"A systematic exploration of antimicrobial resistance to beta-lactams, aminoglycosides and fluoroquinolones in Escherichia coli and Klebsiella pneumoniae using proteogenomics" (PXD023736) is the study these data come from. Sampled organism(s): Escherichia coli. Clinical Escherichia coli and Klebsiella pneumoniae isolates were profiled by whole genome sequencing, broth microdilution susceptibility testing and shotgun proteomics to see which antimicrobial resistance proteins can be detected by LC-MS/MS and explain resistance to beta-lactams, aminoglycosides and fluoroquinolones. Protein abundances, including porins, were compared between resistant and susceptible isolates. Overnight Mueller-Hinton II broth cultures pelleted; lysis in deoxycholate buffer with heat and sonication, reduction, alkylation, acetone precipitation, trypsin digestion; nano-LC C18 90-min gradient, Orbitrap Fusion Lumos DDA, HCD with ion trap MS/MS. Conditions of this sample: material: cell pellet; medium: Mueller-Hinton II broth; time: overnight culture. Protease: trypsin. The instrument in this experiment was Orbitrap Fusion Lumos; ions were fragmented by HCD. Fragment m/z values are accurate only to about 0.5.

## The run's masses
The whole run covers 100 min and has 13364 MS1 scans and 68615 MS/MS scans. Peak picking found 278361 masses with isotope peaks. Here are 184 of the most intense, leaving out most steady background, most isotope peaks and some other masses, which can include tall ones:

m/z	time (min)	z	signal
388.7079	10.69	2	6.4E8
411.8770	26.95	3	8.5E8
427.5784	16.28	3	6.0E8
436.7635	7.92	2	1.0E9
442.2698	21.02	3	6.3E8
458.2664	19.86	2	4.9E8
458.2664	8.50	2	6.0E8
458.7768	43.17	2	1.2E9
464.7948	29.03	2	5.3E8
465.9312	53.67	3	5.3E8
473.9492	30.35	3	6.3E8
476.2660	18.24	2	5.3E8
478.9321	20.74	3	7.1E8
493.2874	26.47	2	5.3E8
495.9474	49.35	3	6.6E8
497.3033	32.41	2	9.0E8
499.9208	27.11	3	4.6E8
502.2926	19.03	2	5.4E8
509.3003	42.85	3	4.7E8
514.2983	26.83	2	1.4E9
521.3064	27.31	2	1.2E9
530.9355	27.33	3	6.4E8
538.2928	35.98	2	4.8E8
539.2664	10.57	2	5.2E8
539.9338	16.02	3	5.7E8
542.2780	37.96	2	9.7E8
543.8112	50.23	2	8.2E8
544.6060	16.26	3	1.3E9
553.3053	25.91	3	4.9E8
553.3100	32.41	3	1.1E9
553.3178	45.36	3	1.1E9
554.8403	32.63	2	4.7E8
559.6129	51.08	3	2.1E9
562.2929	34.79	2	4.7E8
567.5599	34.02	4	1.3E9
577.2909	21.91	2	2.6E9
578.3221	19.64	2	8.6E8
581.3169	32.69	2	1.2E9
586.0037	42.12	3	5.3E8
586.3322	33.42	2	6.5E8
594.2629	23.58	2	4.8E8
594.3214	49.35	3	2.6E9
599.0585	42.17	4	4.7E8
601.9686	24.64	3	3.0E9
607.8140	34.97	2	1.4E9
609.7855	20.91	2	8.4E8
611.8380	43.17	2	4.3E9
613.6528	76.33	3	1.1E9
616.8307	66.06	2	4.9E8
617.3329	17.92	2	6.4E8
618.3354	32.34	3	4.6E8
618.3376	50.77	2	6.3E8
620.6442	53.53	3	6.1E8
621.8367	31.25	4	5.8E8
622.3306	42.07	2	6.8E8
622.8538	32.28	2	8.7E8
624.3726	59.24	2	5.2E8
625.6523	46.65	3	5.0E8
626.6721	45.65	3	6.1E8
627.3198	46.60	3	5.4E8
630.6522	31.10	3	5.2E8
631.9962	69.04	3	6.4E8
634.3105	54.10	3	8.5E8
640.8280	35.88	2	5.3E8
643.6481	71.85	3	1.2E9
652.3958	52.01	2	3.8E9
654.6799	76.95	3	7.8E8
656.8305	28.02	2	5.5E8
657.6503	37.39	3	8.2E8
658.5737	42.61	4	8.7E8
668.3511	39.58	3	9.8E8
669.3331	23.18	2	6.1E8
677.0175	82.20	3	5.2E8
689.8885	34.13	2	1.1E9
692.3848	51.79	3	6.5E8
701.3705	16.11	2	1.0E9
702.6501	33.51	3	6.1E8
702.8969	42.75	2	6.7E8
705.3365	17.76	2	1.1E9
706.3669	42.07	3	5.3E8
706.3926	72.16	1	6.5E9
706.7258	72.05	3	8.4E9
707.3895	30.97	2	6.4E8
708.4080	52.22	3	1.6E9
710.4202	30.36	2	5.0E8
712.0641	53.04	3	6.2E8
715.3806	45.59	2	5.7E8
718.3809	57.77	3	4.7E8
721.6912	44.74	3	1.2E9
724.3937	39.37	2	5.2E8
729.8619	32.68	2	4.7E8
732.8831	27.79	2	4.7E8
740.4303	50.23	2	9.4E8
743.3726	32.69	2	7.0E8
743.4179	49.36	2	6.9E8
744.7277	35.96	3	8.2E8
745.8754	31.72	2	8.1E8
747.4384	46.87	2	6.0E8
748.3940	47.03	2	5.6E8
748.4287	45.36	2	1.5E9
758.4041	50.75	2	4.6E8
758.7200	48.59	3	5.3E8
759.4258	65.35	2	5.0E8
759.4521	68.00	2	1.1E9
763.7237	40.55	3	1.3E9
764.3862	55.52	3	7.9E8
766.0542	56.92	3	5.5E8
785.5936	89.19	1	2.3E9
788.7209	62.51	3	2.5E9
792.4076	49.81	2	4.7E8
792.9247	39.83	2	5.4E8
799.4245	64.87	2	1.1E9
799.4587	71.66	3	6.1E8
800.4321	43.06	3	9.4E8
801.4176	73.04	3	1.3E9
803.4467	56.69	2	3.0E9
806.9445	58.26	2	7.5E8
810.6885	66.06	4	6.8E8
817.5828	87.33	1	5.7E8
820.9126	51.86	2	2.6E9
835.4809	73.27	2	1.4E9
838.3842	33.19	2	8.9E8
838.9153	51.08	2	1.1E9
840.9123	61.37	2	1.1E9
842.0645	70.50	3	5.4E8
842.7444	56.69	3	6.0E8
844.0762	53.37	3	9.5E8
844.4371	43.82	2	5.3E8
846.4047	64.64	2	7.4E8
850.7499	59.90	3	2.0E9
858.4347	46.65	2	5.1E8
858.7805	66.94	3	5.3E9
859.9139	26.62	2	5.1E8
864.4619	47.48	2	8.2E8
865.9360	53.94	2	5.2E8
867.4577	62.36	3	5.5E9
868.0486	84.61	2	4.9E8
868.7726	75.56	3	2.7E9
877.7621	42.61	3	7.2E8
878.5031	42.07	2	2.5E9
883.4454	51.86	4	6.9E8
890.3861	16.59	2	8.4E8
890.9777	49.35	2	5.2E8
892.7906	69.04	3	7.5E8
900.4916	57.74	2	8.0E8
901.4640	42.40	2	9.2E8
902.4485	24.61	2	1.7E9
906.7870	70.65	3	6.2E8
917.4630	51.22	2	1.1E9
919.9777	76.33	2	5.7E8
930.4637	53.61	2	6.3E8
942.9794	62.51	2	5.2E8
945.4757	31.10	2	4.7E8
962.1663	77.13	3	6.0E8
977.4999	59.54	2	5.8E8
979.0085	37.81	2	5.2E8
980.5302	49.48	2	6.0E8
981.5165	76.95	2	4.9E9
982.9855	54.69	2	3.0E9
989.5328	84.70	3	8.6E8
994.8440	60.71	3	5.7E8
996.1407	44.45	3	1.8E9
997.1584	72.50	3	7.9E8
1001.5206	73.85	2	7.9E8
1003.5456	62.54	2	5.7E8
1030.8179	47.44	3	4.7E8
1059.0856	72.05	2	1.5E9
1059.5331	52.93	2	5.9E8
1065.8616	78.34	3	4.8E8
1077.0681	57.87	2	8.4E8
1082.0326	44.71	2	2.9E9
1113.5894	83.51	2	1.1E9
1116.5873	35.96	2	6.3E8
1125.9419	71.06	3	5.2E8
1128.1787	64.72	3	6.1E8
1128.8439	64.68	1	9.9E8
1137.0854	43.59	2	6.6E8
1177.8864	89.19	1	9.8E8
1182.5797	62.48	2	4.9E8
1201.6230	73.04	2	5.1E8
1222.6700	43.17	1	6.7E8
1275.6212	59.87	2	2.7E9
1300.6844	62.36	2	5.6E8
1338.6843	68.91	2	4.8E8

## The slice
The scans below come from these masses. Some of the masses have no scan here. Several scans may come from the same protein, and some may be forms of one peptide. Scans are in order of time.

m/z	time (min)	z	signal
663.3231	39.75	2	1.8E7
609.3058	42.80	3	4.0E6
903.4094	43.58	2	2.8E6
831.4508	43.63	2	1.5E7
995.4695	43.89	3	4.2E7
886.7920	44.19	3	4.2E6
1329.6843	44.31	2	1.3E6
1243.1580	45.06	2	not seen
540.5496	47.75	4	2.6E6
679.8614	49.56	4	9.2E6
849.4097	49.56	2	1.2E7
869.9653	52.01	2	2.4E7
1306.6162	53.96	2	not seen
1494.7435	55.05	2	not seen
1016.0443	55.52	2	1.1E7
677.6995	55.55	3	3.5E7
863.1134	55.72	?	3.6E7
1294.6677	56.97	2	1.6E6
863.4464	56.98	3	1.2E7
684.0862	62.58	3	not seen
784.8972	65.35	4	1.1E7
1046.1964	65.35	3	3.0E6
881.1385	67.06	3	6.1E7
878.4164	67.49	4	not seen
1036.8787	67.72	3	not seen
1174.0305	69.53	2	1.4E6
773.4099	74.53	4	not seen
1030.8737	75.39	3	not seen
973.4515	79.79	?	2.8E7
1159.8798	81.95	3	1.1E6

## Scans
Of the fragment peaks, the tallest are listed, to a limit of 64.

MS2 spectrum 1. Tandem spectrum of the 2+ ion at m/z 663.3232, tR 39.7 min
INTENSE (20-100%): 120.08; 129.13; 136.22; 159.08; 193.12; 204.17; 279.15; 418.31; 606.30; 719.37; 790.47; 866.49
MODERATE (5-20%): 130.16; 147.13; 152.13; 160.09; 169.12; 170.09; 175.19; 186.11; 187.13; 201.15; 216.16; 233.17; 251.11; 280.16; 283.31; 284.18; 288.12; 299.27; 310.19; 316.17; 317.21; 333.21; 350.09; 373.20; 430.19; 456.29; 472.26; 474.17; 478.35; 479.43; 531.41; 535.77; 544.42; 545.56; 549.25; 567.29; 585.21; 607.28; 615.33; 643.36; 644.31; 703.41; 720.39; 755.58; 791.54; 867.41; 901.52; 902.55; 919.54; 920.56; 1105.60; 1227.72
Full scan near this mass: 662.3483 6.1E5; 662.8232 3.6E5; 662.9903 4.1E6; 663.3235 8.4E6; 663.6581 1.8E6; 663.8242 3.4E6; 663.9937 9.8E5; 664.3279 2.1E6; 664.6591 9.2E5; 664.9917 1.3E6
Peptide: GYWESGDLTLGK, probability 0.99
Source protein: a variant or close relative of 4-alpha-glucanotransferase (malQ, P15977)
Annotation: 129.13 is y(1)-H2O, 136.22 is immonium Y, 147.13 is y(1), 159.08 is immonium W, 186.11 is y(2)-H2O, 193.12 is a(2), 204.17 is y(2), 299.27 is y(3)-H2O, 317.21 is y(3), 418.31 is y(4), 531.41 is y(5), 544.42 is y(10)-H2O(2+), 703.41 is y(7), 790.47 is y(8), 791.54 is y(8)+i, 901.52 is y(9)-H2O, 902.55 is y(9)-H2O+i, 919.54 is y(9), 920.56 is y(9)+i, 1105.60 is y(10)

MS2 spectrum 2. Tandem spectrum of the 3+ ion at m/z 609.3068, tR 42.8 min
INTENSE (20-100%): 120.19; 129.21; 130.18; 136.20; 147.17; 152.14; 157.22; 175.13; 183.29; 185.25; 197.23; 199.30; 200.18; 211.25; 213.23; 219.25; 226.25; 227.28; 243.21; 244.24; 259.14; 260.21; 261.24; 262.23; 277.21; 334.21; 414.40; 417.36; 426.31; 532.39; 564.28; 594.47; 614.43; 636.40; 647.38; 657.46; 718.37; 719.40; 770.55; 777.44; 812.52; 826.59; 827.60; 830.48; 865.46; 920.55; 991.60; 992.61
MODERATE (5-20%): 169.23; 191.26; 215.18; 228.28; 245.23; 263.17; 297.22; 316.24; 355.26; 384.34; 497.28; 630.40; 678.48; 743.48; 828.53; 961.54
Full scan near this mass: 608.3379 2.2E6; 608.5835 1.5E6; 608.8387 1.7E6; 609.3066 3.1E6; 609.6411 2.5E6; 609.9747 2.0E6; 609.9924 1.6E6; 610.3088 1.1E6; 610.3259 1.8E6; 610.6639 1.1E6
Peptide: KLSATLESMFADDGVNK, probability 0.99
Source protein: 4-alpha-glucanotransferase (malQ, P15977)
Annotation: 120.19 is immonium F, 129.21 is y(1)-H2O, 147.17 is y(1), 243.21 is y(2)-H2O, 244.24 is y(2)-NH3, 261.24 is y(2), 417.36 is y(4), 532.39 is y(5), 614.43 is b(6), 647.38 is y(6), 718.37 is y(7), 719.40 is y(7)+i, 743.48 is b(7), 812.52 is b(8)-H2O, 830.48 is b(8), 865.46 is y(8), 961.54 is b(9)

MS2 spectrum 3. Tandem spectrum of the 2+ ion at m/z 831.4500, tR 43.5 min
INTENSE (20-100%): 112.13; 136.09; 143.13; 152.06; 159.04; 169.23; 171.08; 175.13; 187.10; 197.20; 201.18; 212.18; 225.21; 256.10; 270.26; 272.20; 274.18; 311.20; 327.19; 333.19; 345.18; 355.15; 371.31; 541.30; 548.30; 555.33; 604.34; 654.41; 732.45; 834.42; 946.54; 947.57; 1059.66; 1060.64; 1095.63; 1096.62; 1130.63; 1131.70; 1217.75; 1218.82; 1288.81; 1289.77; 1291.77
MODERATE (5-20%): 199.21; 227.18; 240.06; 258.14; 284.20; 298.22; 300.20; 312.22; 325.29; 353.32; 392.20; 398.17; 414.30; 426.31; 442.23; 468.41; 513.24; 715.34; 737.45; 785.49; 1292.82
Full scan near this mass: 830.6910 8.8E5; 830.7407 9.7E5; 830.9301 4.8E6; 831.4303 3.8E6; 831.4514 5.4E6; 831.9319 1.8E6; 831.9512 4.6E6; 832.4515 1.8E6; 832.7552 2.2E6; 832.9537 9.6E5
Peptide: VAVTPVPNVMVYTSGK, probability 0.99
Source protein: 4-alpha-glucanotransferase (malQ, P15977)
Annotation: 136.09 is immonium Y, 143.13 is a(2), 171.08 is b(2), 187.10 is y(2)-NH3, 270.26 is b(3), 353.32 is b(4)-H2O, 371.31 is b(4), 392.20 is y(4), 468.41 is b(5), 548.30 is y(10)(2+), 555.33 is y(5), 654.41 is y(6), 785.49 is y(7), 1095.63 is y(10), 1096.62 is y(10)+i, 1291.77 is y(12), 1292.82 is y(12)+i

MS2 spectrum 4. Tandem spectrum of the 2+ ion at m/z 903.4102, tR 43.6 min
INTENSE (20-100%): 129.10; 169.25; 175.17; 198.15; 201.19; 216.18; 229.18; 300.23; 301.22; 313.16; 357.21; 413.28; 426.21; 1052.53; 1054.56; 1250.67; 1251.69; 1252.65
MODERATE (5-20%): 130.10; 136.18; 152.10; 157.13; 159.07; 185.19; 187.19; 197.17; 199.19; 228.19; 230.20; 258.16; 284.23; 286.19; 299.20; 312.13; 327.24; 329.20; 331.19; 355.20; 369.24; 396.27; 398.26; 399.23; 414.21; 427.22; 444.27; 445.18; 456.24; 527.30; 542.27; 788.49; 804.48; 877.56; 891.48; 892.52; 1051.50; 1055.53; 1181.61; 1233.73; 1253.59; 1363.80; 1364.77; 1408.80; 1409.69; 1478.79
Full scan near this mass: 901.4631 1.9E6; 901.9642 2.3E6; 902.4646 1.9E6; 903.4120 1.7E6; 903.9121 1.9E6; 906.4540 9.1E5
Peptide: DLAVGVAEGGAETWC[+57.0215]DR, probability 0.90
Source protein: 4-alpha-glucanotransferase (malQ, P15977)
Annotation: 157.13 is y(1)-H2O, 159.07 is immonium W, 175.17 is y(1), 201.19 is a(2), 229.18 is b(2), 300.23 is b(3), 456.24 is b(5), 527.30 is a(6), 1051.50 is y(9)

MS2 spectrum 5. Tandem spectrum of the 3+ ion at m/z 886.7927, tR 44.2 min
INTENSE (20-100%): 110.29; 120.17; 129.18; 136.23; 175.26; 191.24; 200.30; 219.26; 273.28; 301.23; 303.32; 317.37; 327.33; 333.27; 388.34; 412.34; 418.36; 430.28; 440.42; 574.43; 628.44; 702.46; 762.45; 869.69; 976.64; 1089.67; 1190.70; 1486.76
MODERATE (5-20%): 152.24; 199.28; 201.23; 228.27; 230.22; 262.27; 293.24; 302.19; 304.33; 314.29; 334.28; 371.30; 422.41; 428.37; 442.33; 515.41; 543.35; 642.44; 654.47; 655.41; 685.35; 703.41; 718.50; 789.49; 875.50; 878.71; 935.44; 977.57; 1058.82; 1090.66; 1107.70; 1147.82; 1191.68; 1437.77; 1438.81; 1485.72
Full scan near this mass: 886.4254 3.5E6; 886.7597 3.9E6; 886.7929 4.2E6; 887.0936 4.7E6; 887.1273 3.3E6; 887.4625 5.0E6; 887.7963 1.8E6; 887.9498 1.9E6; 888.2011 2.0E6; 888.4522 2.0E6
Peptide: AFNLPTKLPEGYHTLTLTQDDQR, probability 0.98
Source protein: 4-alpha-glucanotransferase (malQ, P15977)
Annotation: 110.29 is immonium H, 120.17 is immonium F, 136.23 is immonium Y, 152.24 is y(2)(2+), 175.26 is y(1), 191.24 is a(2), 219.26 is b(2), 303.32 is y(2), 333.27 is b(3), 418.36 is y(3), 428.37 is b(4)-H2O, 515.41 is a(5) or y(4)-H2O, 543.35 is b(5), 762.45 is y(6), 875.50 is y(7), 878.71 is y(15)-H2O(2+), 976.64 is y(8), 977.57 is y(8)+i, 1058.82 is y(18)(2+), 1089.67 is y(9), 1090.66 is y(9)+i, 1190.70 is y(10), 1191.68 is y(10)+i

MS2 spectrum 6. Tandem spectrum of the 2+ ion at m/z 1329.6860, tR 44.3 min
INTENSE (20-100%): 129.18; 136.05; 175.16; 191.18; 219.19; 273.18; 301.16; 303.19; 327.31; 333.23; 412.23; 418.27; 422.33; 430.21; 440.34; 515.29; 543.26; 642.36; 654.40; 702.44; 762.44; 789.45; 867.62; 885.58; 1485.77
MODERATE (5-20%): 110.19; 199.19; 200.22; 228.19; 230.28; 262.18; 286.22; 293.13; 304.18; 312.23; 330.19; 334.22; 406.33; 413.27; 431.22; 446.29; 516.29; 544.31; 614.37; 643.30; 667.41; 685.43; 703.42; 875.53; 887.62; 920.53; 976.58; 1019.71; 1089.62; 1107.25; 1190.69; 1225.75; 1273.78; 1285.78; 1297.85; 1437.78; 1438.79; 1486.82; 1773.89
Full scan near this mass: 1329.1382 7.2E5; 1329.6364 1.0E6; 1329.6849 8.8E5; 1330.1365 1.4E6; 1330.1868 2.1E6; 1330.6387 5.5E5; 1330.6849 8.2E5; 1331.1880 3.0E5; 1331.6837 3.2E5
The same neutral mass as scan 5, at another charge and at about the same time. Recurring here: scan 5's y(1), y(2), y(3), y(6), y(7), y(8), y(9) and y(10).
Peptide: AFNLPTKLPEGYHTLTLTQDDQR, probability 0.99
Source protein: 4-alpha-glucanotransferase (malQ, P15977)
Annotation: 110.19 is immonium H, 136.05 is immonium Y, 175.16 is y(1), 191.18 is a(2), 219.19 is b(2), 286.22 is y(2)-NH3, 303.19 is y(2), 333.23 is b(3), 418.27 is y(3), 446.29 is b(4), 515.29 is y(4)-H2O or a(5), 543.26 is b(5), 544.31 is b(5)+i, 762.44 is y(6), 867.62 is b(8)-H2O, 875.53 is y(7), 885.58 is b(8), 887.62 is y(15)(2+), 976.58 is y(8), 1089.62 is y(9), 1107.25 is y(19)(2+), 1190.69 is y(10), 1773.89 is y(15)

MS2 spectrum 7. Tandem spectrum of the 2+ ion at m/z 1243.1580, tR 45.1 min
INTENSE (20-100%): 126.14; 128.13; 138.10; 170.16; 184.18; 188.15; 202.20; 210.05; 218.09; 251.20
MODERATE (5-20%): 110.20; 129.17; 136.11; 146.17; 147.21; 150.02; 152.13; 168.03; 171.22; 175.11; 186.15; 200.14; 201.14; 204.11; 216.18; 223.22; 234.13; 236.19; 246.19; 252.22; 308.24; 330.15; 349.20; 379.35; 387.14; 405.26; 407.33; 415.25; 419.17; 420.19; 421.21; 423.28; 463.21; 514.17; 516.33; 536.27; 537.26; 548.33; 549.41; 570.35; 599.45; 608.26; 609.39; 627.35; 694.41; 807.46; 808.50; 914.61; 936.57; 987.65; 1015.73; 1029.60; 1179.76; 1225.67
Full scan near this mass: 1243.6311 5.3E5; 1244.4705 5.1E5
Peptide: HLGVEASLKPTKWDGMLASLDSK selected as M+2, probability 0.90
Source protein: L-cystine-binding protein TcyJ (tcyJ, P0AEM9)
Annotation: 216.18 is y(2)-H2O, 223.22 is a(2), 234.13 is y(2), 251.20 is b(2), 308.24 is b(3), 349.20 is y(3), 379.35 is a(4), 407.33 is b(4), 536.27 is b(5), 549.41 is y(5), 694.41 is b(7), 807.46 is b(8), 1015.73 is b(10)-NH3

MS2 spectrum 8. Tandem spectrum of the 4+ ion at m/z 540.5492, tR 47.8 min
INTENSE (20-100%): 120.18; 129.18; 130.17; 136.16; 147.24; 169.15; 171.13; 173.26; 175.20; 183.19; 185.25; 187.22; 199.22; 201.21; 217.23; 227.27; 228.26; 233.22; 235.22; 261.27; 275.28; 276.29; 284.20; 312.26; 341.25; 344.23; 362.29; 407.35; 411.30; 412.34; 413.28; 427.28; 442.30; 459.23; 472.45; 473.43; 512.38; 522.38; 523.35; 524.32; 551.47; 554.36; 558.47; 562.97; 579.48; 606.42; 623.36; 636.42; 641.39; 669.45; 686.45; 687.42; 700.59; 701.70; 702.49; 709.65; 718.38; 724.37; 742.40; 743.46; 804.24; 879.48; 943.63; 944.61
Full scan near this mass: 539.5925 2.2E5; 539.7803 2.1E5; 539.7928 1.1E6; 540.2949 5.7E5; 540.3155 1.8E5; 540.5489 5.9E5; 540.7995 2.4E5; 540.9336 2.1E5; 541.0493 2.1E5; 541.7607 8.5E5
Peptide: KYDFSTPYTISGIQALVKK, probability 0.99
Source protein: L-cystine-binding protein TcyJ (tcyJ, P0AEM9)
Annotation: 120.18 is immonium F, 129.18 is y(1)-H2O, 136.16 is immonium Y, 147.24 is y(1), 275.28 is y(2), 407.35 is b(3), 472.45 is y(9)(2+), 554.36 is b(4), 558.47 is y(5), 579.48 is y(11)(2+), 623.36 is b(5)-H2O, 641.39 is b(5), 686.45 is y(6), 709.65 is y(13)(2+), 724.37 is b(6)-H2O, 742.40 is b(6), 943.63 is y(9), 944.61 is y(9)+i

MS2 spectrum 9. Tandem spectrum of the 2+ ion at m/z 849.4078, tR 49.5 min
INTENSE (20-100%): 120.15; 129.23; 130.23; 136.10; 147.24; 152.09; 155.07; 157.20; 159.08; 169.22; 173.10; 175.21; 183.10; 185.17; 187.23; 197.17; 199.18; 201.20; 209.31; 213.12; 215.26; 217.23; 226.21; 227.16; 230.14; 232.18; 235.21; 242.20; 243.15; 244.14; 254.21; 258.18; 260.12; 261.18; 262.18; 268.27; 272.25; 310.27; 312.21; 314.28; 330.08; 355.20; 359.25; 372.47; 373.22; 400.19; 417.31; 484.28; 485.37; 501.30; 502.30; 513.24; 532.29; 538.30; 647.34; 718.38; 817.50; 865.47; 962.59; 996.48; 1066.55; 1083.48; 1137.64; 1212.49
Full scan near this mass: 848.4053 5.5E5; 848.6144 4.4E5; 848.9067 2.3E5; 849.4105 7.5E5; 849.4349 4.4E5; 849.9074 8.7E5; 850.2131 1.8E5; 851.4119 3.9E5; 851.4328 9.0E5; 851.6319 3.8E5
Against scan 2, this peptide measures about 128.10 Da lighter. Shared peaks include that scan's y(1), y(2), y(4), y(5), y(6), y(7) and y(8).
Peptide: LSATLESMFADDGVNK, probability 0.99
Source protein: 4-alpha-glucanotransferase (malQ, P15977)
Annotation: 120.15 is immonium F, 147.24 is y(1), 173.10 is a(2), 201.20 is b(2), 254.21 is b(3)-H2O, 261.18 is y(2), 272.25 is b(3), 355.20 is b(4)-H2O, 373.22 is b(4), 417.31 is y(4), 532.29 is y(5), 647.34 is y(6), 718.38 is y(7), 865.47 is y(8), 962.59 is b(9)-H2O, 996.48 is y(9), 1083.48 is y(10), 1212.49 is y(11)

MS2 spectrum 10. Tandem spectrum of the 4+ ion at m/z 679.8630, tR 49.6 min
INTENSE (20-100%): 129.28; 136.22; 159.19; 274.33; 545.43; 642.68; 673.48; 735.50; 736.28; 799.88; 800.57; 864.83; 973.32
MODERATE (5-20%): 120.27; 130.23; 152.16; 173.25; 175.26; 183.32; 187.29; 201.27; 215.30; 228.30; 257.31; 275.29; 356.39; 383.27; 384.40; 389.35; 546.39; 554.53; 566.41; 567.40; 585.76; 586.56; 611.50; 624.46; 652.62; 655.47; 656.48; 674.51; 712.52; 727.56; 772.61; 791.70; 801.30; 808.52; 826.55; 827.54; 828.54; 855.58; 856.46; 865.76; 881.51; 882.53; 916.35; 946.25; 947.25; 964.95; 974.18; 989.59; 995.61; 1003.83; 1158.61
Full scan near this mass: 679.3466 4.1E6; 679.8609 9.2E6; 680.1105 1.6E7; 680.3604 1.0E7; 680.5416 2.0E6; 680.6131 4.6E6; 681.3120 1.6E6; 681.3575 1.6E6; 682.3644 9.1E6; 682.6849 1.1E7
Peptide: KVGVGLGTNYEEWLRQNVQGVDVR, probability 0.99
Source protein: L-cystine-binding protein TcyJ (tcyJ, P0AEM9)
Annotation: 136.22 is immonium Y, 159.19 is immonium W, 175.26 is y(1), 228.30 is b(2), 274.33 is y(2), 356.39 is a(4), 384.40 is b(4), 389.35 is y(3), 545.43 is y(5), 546.39 is y(5)+i, 554.53 is b(6), 611.50 is b(7), 624.46 is b(12)(2+), 642.68 is y(11)(2+), 655.47 is y(6)-H2O, 656.48 is y(6)-NH3, 673.48 is y(6), 674.51 is y(6)+i, 712.52 is b(8), 735.50 is y(12)(2+), 772.61 is y(7), 799.88 is y(13)(2+), 808.52 is b(9)-H2O, 826.55 is b(9), 855.58 is y(14)-H2O(2+), 864.83 is y(14)(2+), 916.35 is b(16)(2+), 946.25 is y(15)(2+), 973.32 is b(17)(2+), 989.59 is b(10)

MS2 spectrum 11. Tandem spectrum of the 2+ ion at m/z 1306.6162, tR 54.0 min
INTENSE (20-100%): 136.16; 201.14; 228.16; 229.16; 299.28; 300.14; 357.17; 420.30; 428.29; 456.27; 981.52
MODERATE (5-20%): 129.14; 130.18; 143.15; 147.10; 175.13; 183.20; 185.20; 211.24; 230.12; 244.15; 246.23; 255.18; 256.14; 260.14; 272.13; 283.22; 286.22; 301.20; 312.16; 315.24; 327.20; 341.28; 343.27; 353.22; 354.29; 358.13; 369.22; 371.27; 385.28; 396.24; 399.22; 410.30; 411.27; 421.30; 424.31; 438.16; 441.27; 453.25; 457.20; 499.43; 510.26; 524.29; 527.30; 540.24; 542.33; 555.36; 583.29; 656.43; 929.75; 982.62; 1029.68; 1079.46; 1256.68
Relative to scan 4, the neutral mass is about 806.41 Da heavier. The peaks in common include scan 4's b(2), b(3) and b(5). Shifted by that mass: that scan's y(1) to 981.52 (y(7) here).
Peptide: DLAVGVAEGGAETWC[+57.0215]DRELYC[+57.0215]LK, probability 0.99
Source protein: 4-alpha-glucanotransferase (malQ, P15977)
Annotation: 129.14 is y(1)-H2O, 136.16 is immonium Y, 147.10 is y(1), 201.14 is a(2), 229.16 is b(2), 260.14 is y(2), 272.13 is a(3), 300.14 is b(3), 371.27 is a(4), 399.22 is b(4), 420.30 is y(3), 428.29 is a(5), 438.16 is b(5)-H2O, 456.27 is b(5), 457.20 is b(5)+i, 527.30 is a(6), 555.36 is b(6), 583.29 is y(4), 981.52 is y(7), 982.62 is y(7)+i, 1029.68 is y(17)(2+), 1079.46 is y(8)-NH3 or y(18)(2+), 1256.68 is y(9)

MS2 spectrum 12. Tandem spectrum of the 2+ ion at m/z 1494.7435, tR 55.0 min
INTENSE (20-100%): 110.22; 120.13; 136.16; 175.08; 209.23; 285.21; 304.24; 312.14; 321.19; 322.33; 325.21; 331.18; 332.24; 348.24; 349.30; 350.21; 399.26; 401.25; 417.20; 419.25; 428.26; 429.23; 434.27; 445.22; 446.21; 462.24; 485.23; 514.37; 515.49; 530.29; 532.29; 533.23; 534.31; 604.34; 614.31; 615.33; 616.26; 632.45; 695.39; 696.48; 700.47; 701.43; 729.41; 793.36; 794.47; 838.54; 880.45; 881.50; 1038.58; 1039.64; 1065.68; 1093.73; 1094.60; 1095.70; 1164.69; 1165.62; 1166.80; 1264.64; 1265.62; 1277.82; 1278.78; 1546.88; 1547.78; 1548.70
Peptide: GGSFIGLNPIHALYPANPESASPYSPSSR selected as M+2, probability 0.90
Source protein: 4-alpha-glucanotransferase (malQ, P15977)
Annotation: 110.22 is immonium H, 120.13 is immonium F, 136.16 is immonium Y, 175.08 is y(1), 446.21 is y(4), 462.24 is b(5), 614.31 is b(7)-H2O, 632.45 is b(7), 729.41 is b(8)-NH3, 793.36 is y(7), 794.47 is y(7)+i, 880.45 is y(8), 1038.58 is y(10), 1039.64 is y(10)+i, 1093.73 is b(11), 1094.60 is b(11)+i, 1164.69 is b(12), 1165.62 is b(12)+i, 1264.64 is y(12), 1265.62 is y(12)+i, 1277.82 is b(13), 1278.78 is b(13)+i, 1546.88 is y(15)

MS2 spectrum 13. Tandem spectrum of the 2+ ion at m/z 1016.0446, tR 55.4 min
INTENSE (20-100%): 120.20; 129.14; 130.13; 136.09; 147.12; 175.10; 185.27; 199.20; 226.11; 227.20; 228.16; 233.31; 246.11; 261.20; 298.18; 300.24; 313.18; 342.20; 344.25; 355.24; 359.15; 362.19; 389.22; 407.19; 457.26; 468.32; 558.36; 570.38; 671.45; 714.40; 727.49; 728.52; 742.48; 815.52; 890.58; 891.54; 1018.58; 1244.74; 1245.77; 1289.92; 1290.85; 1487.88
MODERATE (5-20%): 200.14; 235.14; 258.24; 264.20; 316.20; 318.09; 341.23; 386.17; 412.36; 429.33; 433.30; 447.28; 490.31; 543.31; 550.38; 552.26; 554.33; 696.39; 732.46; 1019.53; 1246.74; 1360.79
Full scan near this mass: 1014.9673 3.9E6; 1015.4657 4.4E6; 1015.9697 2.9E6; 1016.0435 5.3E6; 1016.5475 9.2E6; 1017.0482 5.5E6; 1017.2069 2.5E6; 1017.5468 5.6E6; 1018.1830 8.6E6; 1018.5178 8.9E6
Compared with scan 8, this peptide measures about 128.09 Da lighter. Recurring here: that scan's b(3), b(4), b(6) and y(1). Shifted by that mass: scan 8's y(6) to 558.36 (y(5) here), y(9) to 815.52 (y(8) here).
Peptide: KYDFSTPYTISGIQALVK, probability 0.99
Source protein: L-cystine-binding protein TcyJ (tcyJ, P0AEM9)
Annotation: 120.20 is immonium F, 129.14 is y(1)-H2O, 136.09 is immonium Y, 147.12 is y(1), 246.11 is y(2), 264.20 is a(2), 341.23 is y(3)-H2O, 359.15 is y(3), 389.22 is b(3)-H2O, 407.19 is b(3), 412.36 is y(4)-H2O, 552.26 is b(9)(2+), 554.33 is b(4), 558.36 is y(5), 671.45 is y(6), 696.39 is y(13)(2+), 714.40 is a(6), 728.52 is y(7), 742.48 is b(6), 815.52 is y(8), 1360.79 is b(12)

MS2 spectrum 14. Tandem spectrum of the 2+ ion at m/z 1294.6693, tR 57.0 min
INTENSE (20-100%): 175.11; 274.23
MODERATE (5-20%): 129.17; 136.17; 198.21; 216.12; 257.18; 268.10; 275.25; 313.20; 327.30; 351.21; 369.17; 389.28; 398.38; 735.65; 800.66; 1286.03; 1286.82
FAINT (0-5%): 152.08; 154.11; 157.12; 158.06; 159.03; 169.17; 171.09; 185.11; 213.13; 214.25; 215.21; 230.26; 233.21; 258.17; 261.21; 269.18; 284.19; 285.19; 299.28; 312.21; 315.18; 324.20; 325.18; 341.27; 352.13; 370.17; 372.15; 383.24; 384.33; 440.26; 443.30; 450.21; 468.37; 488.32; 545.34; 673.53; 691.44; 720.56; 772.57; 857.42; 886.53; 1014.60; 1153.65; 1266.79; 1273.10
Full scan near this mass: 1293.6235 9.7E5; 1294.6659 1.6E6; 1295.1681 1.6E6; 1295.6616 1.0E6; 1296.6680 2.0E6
Relative to scan 10, the neutral mass is about 128.10 Da lighter. Shared peaks include scan 10's y(1), y(2), y(3), y(5), y(6) and y(7).
Peptide: VGVGLGTNYEEWLRQNVQGVDVR, probability 0.99
Source protein: L-cystine-binding protein TcyJ (tcyJ, P0AEM9)
Annotation: 129.17 is a(2), 136.17 is immonium Y, 159.03 is immonium W, 175.11 is y(1), 257.18 is y(2)-NH3, 274.23 is y(2), 285.19 is a(4), 313.20 is b(4), 372.15 is y(3)-NH3, 389.28 is y(3), 398.38 is a(5), 488.32 is y(4), 545.34 is y(5), 673.53 is y(6), 772.57 is y(7), 886.53 is y(8), 1014.60 is y(9), 1153.65 is y(10)-NH3, 1266.79 is y(11)-NH3

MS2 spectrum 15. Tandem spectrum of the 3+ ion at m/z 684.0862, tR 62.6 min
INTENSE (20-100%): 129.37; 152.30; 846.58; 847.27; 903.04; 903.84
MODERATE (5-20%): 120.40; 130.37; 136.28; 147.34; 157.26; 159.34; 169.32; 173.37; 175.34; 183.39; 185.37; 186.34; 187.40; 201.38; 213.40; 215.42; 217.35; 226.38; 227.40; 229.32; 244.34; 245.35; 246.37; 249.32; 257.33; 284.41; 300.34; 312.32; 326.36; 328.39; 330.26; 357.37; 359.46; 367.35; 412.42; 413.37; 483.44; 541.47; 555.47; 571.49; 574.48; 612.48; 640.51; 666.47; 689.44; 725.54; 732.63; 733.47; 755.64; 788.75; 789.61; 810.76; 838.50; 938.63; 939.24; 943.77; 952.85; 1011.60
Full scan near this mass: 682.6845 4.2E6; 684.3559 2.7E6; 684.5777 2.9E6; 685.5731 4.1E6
Peptide: VGRIDAILVDRLAALDLVK, probability 0.99
Source protein: L-cystine-binding protein TcyJ (tcyJ, P0AEM9)
Annotation: 129.37 is a(2) or y(1)-H2O, 147.34 is y(1), 157.26 is b(2), 229.32 is y(2)-NH3, 246.37 is y(2), 359.46 is y(3), 541.47 is b(5), 612.48 is b(6), 640.51 is y(6)-H2O, 725.54 is b(7), 732.63 is b(14)(2+), 755.64 is y(14)(2+), 846.58 is b(16)(2+), 903.04 is b(17)(2+), 952.85 is b(18)(2+)

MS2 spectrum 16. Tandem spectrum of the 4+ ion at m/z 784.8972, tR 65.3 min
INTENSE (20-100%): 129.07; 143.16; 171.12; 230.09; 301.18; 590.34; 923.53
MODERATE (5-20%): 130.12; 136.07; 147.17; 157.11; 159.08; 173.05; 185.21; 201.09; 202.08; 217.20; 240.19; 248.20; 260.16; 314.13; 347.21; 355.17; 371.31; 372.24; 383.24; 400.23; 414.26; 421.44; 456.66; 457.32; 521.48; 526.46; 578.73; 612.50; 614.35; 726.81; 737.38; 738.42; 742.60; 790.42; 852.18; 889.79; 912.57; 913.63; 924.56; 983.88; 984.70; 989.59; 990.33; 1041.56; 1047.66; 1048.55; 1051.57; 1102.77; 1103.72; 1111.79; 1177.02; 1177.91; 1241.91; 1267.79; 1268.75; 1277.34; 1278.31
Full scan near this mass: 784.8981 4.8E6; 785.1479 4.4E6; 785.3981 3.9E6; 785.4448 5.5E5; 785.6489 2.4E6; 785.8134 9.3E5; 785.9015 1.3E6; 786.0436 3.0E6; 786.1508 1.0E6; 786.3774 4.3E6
Peptide: AVNDAIAEMQKDGTLQALSEKWFGADVTK, probability 0.99
Source protein: L-cystine-binding protein TcyJ (tcyJ, P0AEM9)
Annotation: 143.16 is a(2), 147.17 is y(1), 159.08 is immonium W, 171.12 is b(2), 230.09 is y(2)-H2O, 248.20 is y(2), 347.21 is y(3), 372.24 is a(4), 400.23 is b(4), 526.46 is y(9)(2+), 590.34 is y(6), 737.38 is y(7), 738.42 is y(7)+i, 790.42 is y(14)(2+), 889.79 is y(24)(3+), 923.53 is y(8), 924.56 is y(8)+i, 1047.66 is y(19)(2+), 1051.57 is y(9), 1102.77 is y(20)-H2O(2+), 1111.79 is y(20)(2+), 1177.02 is y(21)(2+), 1241.91 is y(22)(2+), 1267.79 is y(11), 1268.75 is y(11)+i, 1277.34 is y(23)(2+)

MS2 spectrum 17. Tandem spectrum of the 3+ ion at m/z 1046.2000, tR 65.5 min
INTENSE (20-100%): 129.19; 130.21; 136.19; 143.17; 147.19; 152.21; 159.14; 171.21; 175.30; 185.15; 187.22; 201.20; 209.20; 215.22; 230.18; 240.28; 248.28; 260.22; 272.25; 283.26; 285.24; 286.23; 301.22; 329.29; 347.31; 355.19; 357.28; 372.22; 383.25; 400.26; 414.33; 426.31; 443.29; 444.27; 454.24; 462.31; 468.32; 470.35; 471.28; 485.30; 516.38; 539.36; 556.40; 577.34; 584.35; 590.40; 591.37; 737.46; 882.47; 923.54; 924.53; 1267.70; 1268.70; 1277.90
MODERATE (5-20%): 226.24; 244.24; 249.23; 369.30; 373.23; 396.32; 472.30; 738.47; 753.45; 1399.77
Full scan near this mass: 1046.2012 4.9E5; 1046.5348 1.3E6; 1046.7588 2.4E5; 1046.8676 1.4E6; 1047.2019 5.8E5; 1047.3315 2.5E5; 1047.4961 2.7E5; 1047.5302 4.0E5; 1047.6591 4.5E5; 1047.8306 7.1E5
Same neutral mass as scan 16, at another charge and at about the same time. The peaks in common include scan 16's b(4), y(1), y(2), y(3), y(6), y(7), y(8) and y(11).
Peptide: AVNDAIAEMQKDGTLQALSEKWFGADVTK, probability 0.90
Source protein: L-cystine-binding protein TcyJ (tcyJ, P0AEM9)
Annotation: 129.19 is y(1)-H2O, 143.17 is a(2), 147.19 is y(1), 159.14 is immonium W, 171.21 is b(2), 230.18 is y(2)-H2O, 248.28 is y(2), 285.24 is b(3), 329.29 is y(3)-H2O, 347.31 is y(3), 369.30 is y(7)(2+), 372.22 is a(4), 383.25 is b(4)-NH3, 400.26 is b(4), 443.29 is a(5), 454.24 is b(5)-NH3, 462.31 is y(4), 471.28 is b(5), 472.30 is b(5)+i, 516.38 is y(5)-NH3, 556.40 is a(6), 584.35 is b(6), 590.40 is y(6), 591.37 is y(6)+i, 737.46 is y(7), 738.47 is y(7)+i, 923.54 is y(8), 924.53 is y(8)+i, 1267.70 is y(11)

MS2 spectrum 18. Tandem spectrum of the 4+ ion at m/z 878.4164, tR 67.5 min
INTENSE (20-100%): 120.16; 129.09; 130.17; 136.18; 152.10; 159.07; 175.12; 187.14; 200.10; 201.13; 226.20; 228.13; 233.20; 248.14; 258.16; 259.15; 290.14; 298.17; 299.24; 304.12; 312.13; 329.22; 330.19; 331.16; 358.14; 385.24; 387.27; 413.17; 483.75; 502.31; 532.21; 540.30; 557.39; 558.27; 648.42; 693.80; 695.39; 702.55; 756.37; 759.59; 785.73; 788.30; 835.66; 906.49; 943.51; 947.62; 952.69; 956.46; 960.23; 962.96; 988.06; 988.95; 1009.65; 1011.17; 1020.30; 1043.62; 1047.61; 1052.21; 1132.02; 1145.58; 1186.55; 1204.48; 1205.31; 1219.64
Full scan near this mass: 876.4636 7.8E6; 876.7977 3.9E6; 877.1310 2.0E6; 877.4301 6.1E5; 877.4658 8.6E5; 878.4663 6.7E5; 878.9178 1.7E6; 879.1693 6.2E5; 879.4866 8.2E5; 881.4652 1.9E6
Peptide: QFVAEQGDSLFWQAAFDALHAQQVKEDEM[+15.9949]R, probability 0.90
Source protein: 4-alpha-glucanotransferase (malQ, P15977)
Annotation: 120.16 is immonium F, 159.07 is immonium W, 175.12 is y(1), 226.20 is y(3)(2+), 248.14 is a(2), 304.12 is y(2)-H2O, 695.39 is y(5), 943.51 is y(16)-H2O(2+), 952.69 is y(16)(2+), 988.06 is y(17)(2+), 1052.21 is y(18)(2+), 1132.02 is b(20)(2+)

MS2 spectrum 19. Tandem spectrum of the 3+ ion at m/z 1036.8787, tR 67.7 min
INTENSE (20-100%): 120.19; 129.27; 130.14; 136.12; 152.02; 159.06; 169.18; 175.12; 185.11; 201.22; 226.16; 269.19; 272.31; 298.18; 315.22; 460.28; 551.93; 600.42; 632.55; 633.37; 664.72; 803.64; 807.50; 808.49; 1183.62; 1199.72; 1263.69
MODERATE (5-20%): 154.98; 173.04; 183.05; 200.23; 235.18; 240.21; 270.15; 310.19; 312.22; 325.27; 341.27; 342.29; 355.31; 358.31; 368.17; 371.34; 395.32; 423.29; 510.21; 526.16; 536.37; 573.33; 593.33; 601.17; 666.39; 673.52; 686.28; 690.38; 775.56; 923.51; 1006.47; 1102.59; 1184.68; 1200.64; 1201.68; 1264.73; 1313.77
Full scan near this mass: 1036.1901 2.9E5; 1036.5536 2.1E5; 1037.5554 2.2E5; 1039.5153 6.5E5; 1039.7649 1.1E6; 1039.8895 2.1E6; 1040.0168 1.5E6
Peptide: ASVGAPPDILGPLGQNWGLPPM[+15.9949]DPHIITAR selected as M+2, probability 0.75; ASVGAPPDILGPLGQN[+0.9840]WGLPPM[+15.9949]DPHIITAR selected as M+1, probability 0.10; something unlisted, probability 0.15
Deamidation and a 13C precursor both add about 1 Da.
Source protein: 4-alpha-glucanotransferase (malQ, P15977)
Annotation for the first candidate: 175.12 is y(1), 240.21 is b(3)-H2O, 315.22 is b(4), 368.17 is b(5)-H2O, 460.28 is y(4), 573.33 is y(5), 632.55 is y(11)(2+), 807.50 is y(7), 1263.69 is y(11), 1264.73 is y(11)+i

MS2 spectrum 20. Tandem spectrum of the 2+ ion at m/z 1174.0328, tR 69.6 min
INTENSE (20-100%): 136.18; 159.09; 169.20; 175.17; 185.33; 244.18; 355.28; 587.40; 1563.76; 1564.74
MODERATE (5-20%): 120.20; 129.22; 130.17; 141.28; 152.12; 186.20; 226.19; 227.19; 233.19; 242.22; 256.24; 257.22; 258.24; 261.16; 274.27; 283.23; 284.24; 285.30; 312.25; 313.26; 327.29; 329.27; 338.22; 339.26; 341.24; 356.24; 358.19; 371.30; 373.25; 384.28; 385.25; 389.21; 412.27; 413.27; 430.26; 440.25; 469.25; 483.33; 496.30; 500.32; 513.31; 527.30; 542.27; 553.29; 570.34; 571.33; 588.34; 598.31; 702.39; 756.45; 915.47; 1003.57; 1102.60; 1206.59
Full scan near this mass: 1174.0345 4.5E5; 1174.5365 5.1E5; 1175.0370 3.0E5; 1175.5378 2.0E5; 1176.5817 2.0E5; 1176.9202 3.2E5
Peptide: WGWPAWPEMYQNVDSPEVR, probability 0.99
Source protein: 4-alpha-glucanotransferase (malQ, P15977)
Annotation: 136.18 is immonium Y, 175.17 is y(1), 226.19 is b(2)-H2O, 244.18 is b(2), 256.24 is y(2)-H2O, 257.22 is y(2)-NH3, 274.27 is y(2), 385.25 is y(3)-H2O, 412.27 is b(3)-H2O, 430.26 is b(3), 483.33 is y(4)-NH3, 500.32 is y(4), 527.30 is b(4), 570.34 is a(5) or y(5)-NH3, 587.40 is y(5), 588.34 is y(5)+i, 598.31 is b(5), 702.39 is y(6), 756.45 is a(6), 915.47 is y(8), 1206.59 is y(10), 1563.76 is y(13), 1564.74 is y(13)+i

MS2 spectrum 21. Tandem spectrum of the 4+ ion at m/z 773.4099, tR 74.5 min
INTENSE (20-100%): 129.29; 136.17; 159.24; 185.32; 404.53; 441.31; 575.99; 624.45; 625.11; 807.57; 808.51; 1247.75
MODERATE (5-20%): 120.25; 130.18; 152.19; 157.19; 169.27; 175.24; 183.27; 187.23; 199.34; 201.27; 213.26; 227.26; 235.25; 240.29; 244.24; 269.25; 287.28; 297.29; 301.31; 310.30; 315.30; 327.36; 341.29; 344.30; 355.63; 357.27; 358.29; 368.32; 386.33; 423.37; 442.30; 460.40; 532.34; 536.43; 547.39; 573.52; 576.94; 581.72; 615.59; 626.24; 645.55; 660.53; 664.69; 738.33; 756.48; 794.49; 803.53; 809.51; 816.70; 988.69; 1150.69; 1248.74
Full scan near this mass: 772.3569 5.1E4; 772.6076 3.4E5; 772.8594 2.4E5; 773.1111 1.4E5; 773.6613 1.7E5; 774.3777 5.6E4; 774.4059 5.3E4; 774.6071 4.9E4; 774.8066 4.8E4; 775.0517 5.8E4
Peptide: ASVGAPPDILGPLGQNWGLPPMDPHIITAR, probability 0.90
Source protein: 4-alpha-glucanotransferase (malQ, P15977)
Annotation: 157.19 is y(1)-H2O, 175.24 is y(1), 240.29 is b(3)-H2O, 287.28 is a(4) or y(5)(2+), 297.29 is b(4)-H2O, 315.30 is b(4), 358.29 is a(5), 368.32 is b(5)-H2O, 386.33 is b(5), 404.53 is y(7)(2+), 460.40 is y(4), 573.52 is y(5), 575.99 is y(10)(2+), 624.45 is y(11)(2+), 807.57 is y(7), 1150.69 is y(10), 1247.75 is y(11), 1248.74 is y(11)+i

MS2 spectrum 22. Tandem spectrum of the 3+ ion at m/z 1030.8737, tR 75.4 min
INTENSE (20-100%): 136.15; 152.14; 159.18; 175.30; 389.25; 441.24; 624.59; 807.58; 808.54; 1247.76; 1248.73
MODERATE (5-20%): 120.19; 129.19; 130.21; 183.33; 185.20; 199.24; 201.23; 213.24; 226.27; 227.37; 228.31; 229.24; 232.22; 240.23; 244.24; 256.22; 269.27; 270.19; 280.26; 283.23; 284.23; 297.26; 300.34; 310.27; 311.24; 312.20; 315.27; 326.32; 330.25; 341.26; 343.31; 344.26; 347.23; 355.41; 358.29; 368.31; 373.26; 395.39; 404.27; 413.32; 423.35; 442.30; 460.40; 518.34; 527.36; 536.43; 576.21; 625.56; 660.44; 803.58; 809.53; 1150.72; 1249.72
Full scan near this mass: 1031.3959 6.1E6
The same neutral mass as scan 21, at another charge. Shared peaks include that scan's b(4), y(1), y(4), y(7), y(10), y(11) and y(11)(2+).
Peptide: ASVGAPPDILGPLGQNWGLPPMDPHIITAR, probability 0.90
Source protein: 4-alpha-glucanotransferase (malQ, P15977)
Annotation: 175.30 is y(1), 229.24 is y(2)-NH3, 240.23 is b(3)-H2O, 297.26 is b(4)-H2O, 315.27 is b(4), 330.25 is y(3)-NH3, 347.23 is y(3), 358.29 is a(5), 368.31 is b(5)-H2O, 460.40 is y(4), 527.36 is y(9)(2+), 624.59 is y(11)(2+), 807.58 is y(7), 1150.72 is y(10), 1247.76 is y(11), 1248.73 is y(11)+i

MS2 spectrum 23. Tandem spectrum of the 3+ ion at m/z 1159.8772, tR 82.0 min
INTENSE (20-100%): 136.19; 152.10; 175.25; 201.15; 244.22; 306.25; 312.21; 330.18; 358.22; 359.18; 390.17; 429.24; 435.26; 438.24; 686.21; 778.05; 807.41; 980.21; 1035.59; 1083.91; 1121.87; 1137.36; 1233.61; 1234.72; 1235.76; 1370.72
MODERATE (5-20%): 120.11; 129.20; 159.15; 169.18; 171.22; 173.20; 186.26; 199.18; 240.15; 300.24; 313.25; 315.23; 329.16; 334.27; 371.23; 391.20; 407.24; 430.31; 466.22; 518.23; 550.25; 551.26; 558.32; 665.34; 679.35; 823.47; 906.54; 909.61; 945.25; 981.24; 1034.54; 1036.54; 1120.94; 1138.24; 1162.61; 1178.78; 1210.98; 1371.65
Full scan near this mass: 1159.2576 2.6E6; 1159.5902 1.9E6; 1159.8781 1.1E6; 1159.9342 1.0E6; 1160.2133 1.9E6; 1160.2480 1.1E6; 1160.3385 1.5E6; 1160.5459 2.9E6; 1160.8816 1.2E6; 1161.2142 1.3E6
Peptide: [-17.0265]-QFVAEQGDSLFWQAAFDALHAQQVKEDEMR, probability 0.99
Source protein: 4-alpha-glucanotransferase (malQ, P15977)
Annotation: 120.11 is immonium F, 159.15 is immonium W, 175.25 is y(1), 306.25 is y(2), 330.18 is a(3), 358.22 is b(3), 359.18 is b(3)+i, 429.24 is b(4), 430.31 is b(4)+i, 435.26 is y(3), 550.25 is y(4), 558.32 is b(5), 679.35 is y(5), 686.21 is b(6) or y(11)(2+), 778.05 is y(13)(2+), 807.41 is y(6), 906.54 is y(7), 980.21 is y(17)(2+), 1034.54 is y(8), 1137.36 is y(19)(2+), 1162.61 is y(9), 1210.98 is y(20)(2+), 1233.61 is y(10), 1370.72 is y(11), 1371.65 is y(11)+i

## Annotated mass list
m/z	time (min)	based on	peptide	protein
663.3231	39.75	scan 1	GYWESGDLTLGK	a variant or close relative of malQ
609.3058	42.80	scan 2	KLSATLESMFADDGVNK	malQ
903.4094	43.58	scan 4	DLAVGVAEGGAETWC[+57.0215]DR	malQ
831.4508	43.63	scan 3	VAVTPVPNVMVYTSGK	malQ
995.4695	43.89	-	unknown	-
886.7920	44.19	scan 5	AFNLPTKLPEGYHTLTLTQDDQR	malQ
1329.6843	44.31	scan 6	AFNLPTKLPEGYHTLTLTQDDQR	malQ
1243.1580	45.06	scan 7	HLGVEASLKPTKWDGMLASLDSK selected as M+2	tcyJ
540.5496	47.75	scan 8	KYDFSTPYTISGIQALVKK	tcyJ
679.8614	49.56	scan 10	KVGVGLGTNYEEWLRQNVQGVDVR	tcyJ
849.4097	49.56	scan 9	LSATLESMFADDGVNK	malQ
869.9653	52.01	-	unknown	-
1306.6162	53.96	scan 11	DLAVGVAEGGAETWC[+57.0215]DRELYC[+57.0215]LK	malQ
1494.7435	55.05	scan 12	GGSFIGLNPIHALYPANPESASPYSPSSR selected as M+2	malQ
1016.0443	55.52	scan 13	KYDFSTPYTISGIQALVK	tcyJ
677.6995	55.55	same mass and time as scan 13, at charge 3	KYDFSTPYTISGIQALVK	tcyJ
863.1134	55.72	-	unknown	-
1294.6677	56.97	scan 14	VGVGLGTNYEEWLRQNVQGVDVR	tcyJ
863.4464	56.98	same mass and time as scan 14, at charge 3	VGVGLGTNYEEWLRQNVQGVDVR	tcyJ
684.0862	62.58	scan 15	VGRIDAILVDRLAALDLVK	tcyJ
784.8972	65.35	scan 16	AVNDAIAEMQKDGTLQALSEKWFGADVTK	tcyJ
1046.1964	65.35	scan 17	AVNDAIAEMQKDGTLQALSEKWFGADVTK	tcyJ
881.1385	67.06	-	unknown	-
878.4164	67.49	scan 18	QFVAEQGDSLFWQAAFDALHAQQVKEDEM[+15.9949]R	malQ
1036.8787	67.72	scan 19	ASVGAPPDILGPLGQNWGLPPM[+15.9949]DPHIITAR selected as M+2 (uncertain)	malQ
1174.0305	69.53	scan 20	WGWPAWPEMYQNVDSPEVR	malQ
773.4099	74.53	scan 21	ASVGAPPDILGPLGQNWGLPPMDPHIITAR	malQ
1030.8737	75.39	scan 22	ASVGAPPDILGPLGQNWGLPPMDPHIITAR	malQ
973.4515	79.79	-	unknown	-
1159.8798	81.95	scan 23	[-17.0265]-QFVAEQGDSLFWQAAFDALHAQQVKEDEMR	malQ

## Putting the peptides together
- Scans 1, 2, 3, 4, 5, 6, 9, 11, 12, 18, 19, 20, 21, 22 and 23: 11 peptides of 4-alpha-glucanotransferase (malQ, P15977) or of its close relatives.
- Scans 7, 8, 10, 13, 14, 15, 16 and 17: 7 peptides of L-cystine-binding protein TcyJ (tcyJ, P0AEM9). These scans cover residues 77-99, 117-135, 151-174, 188-206 and 238-266 of its 266 residues.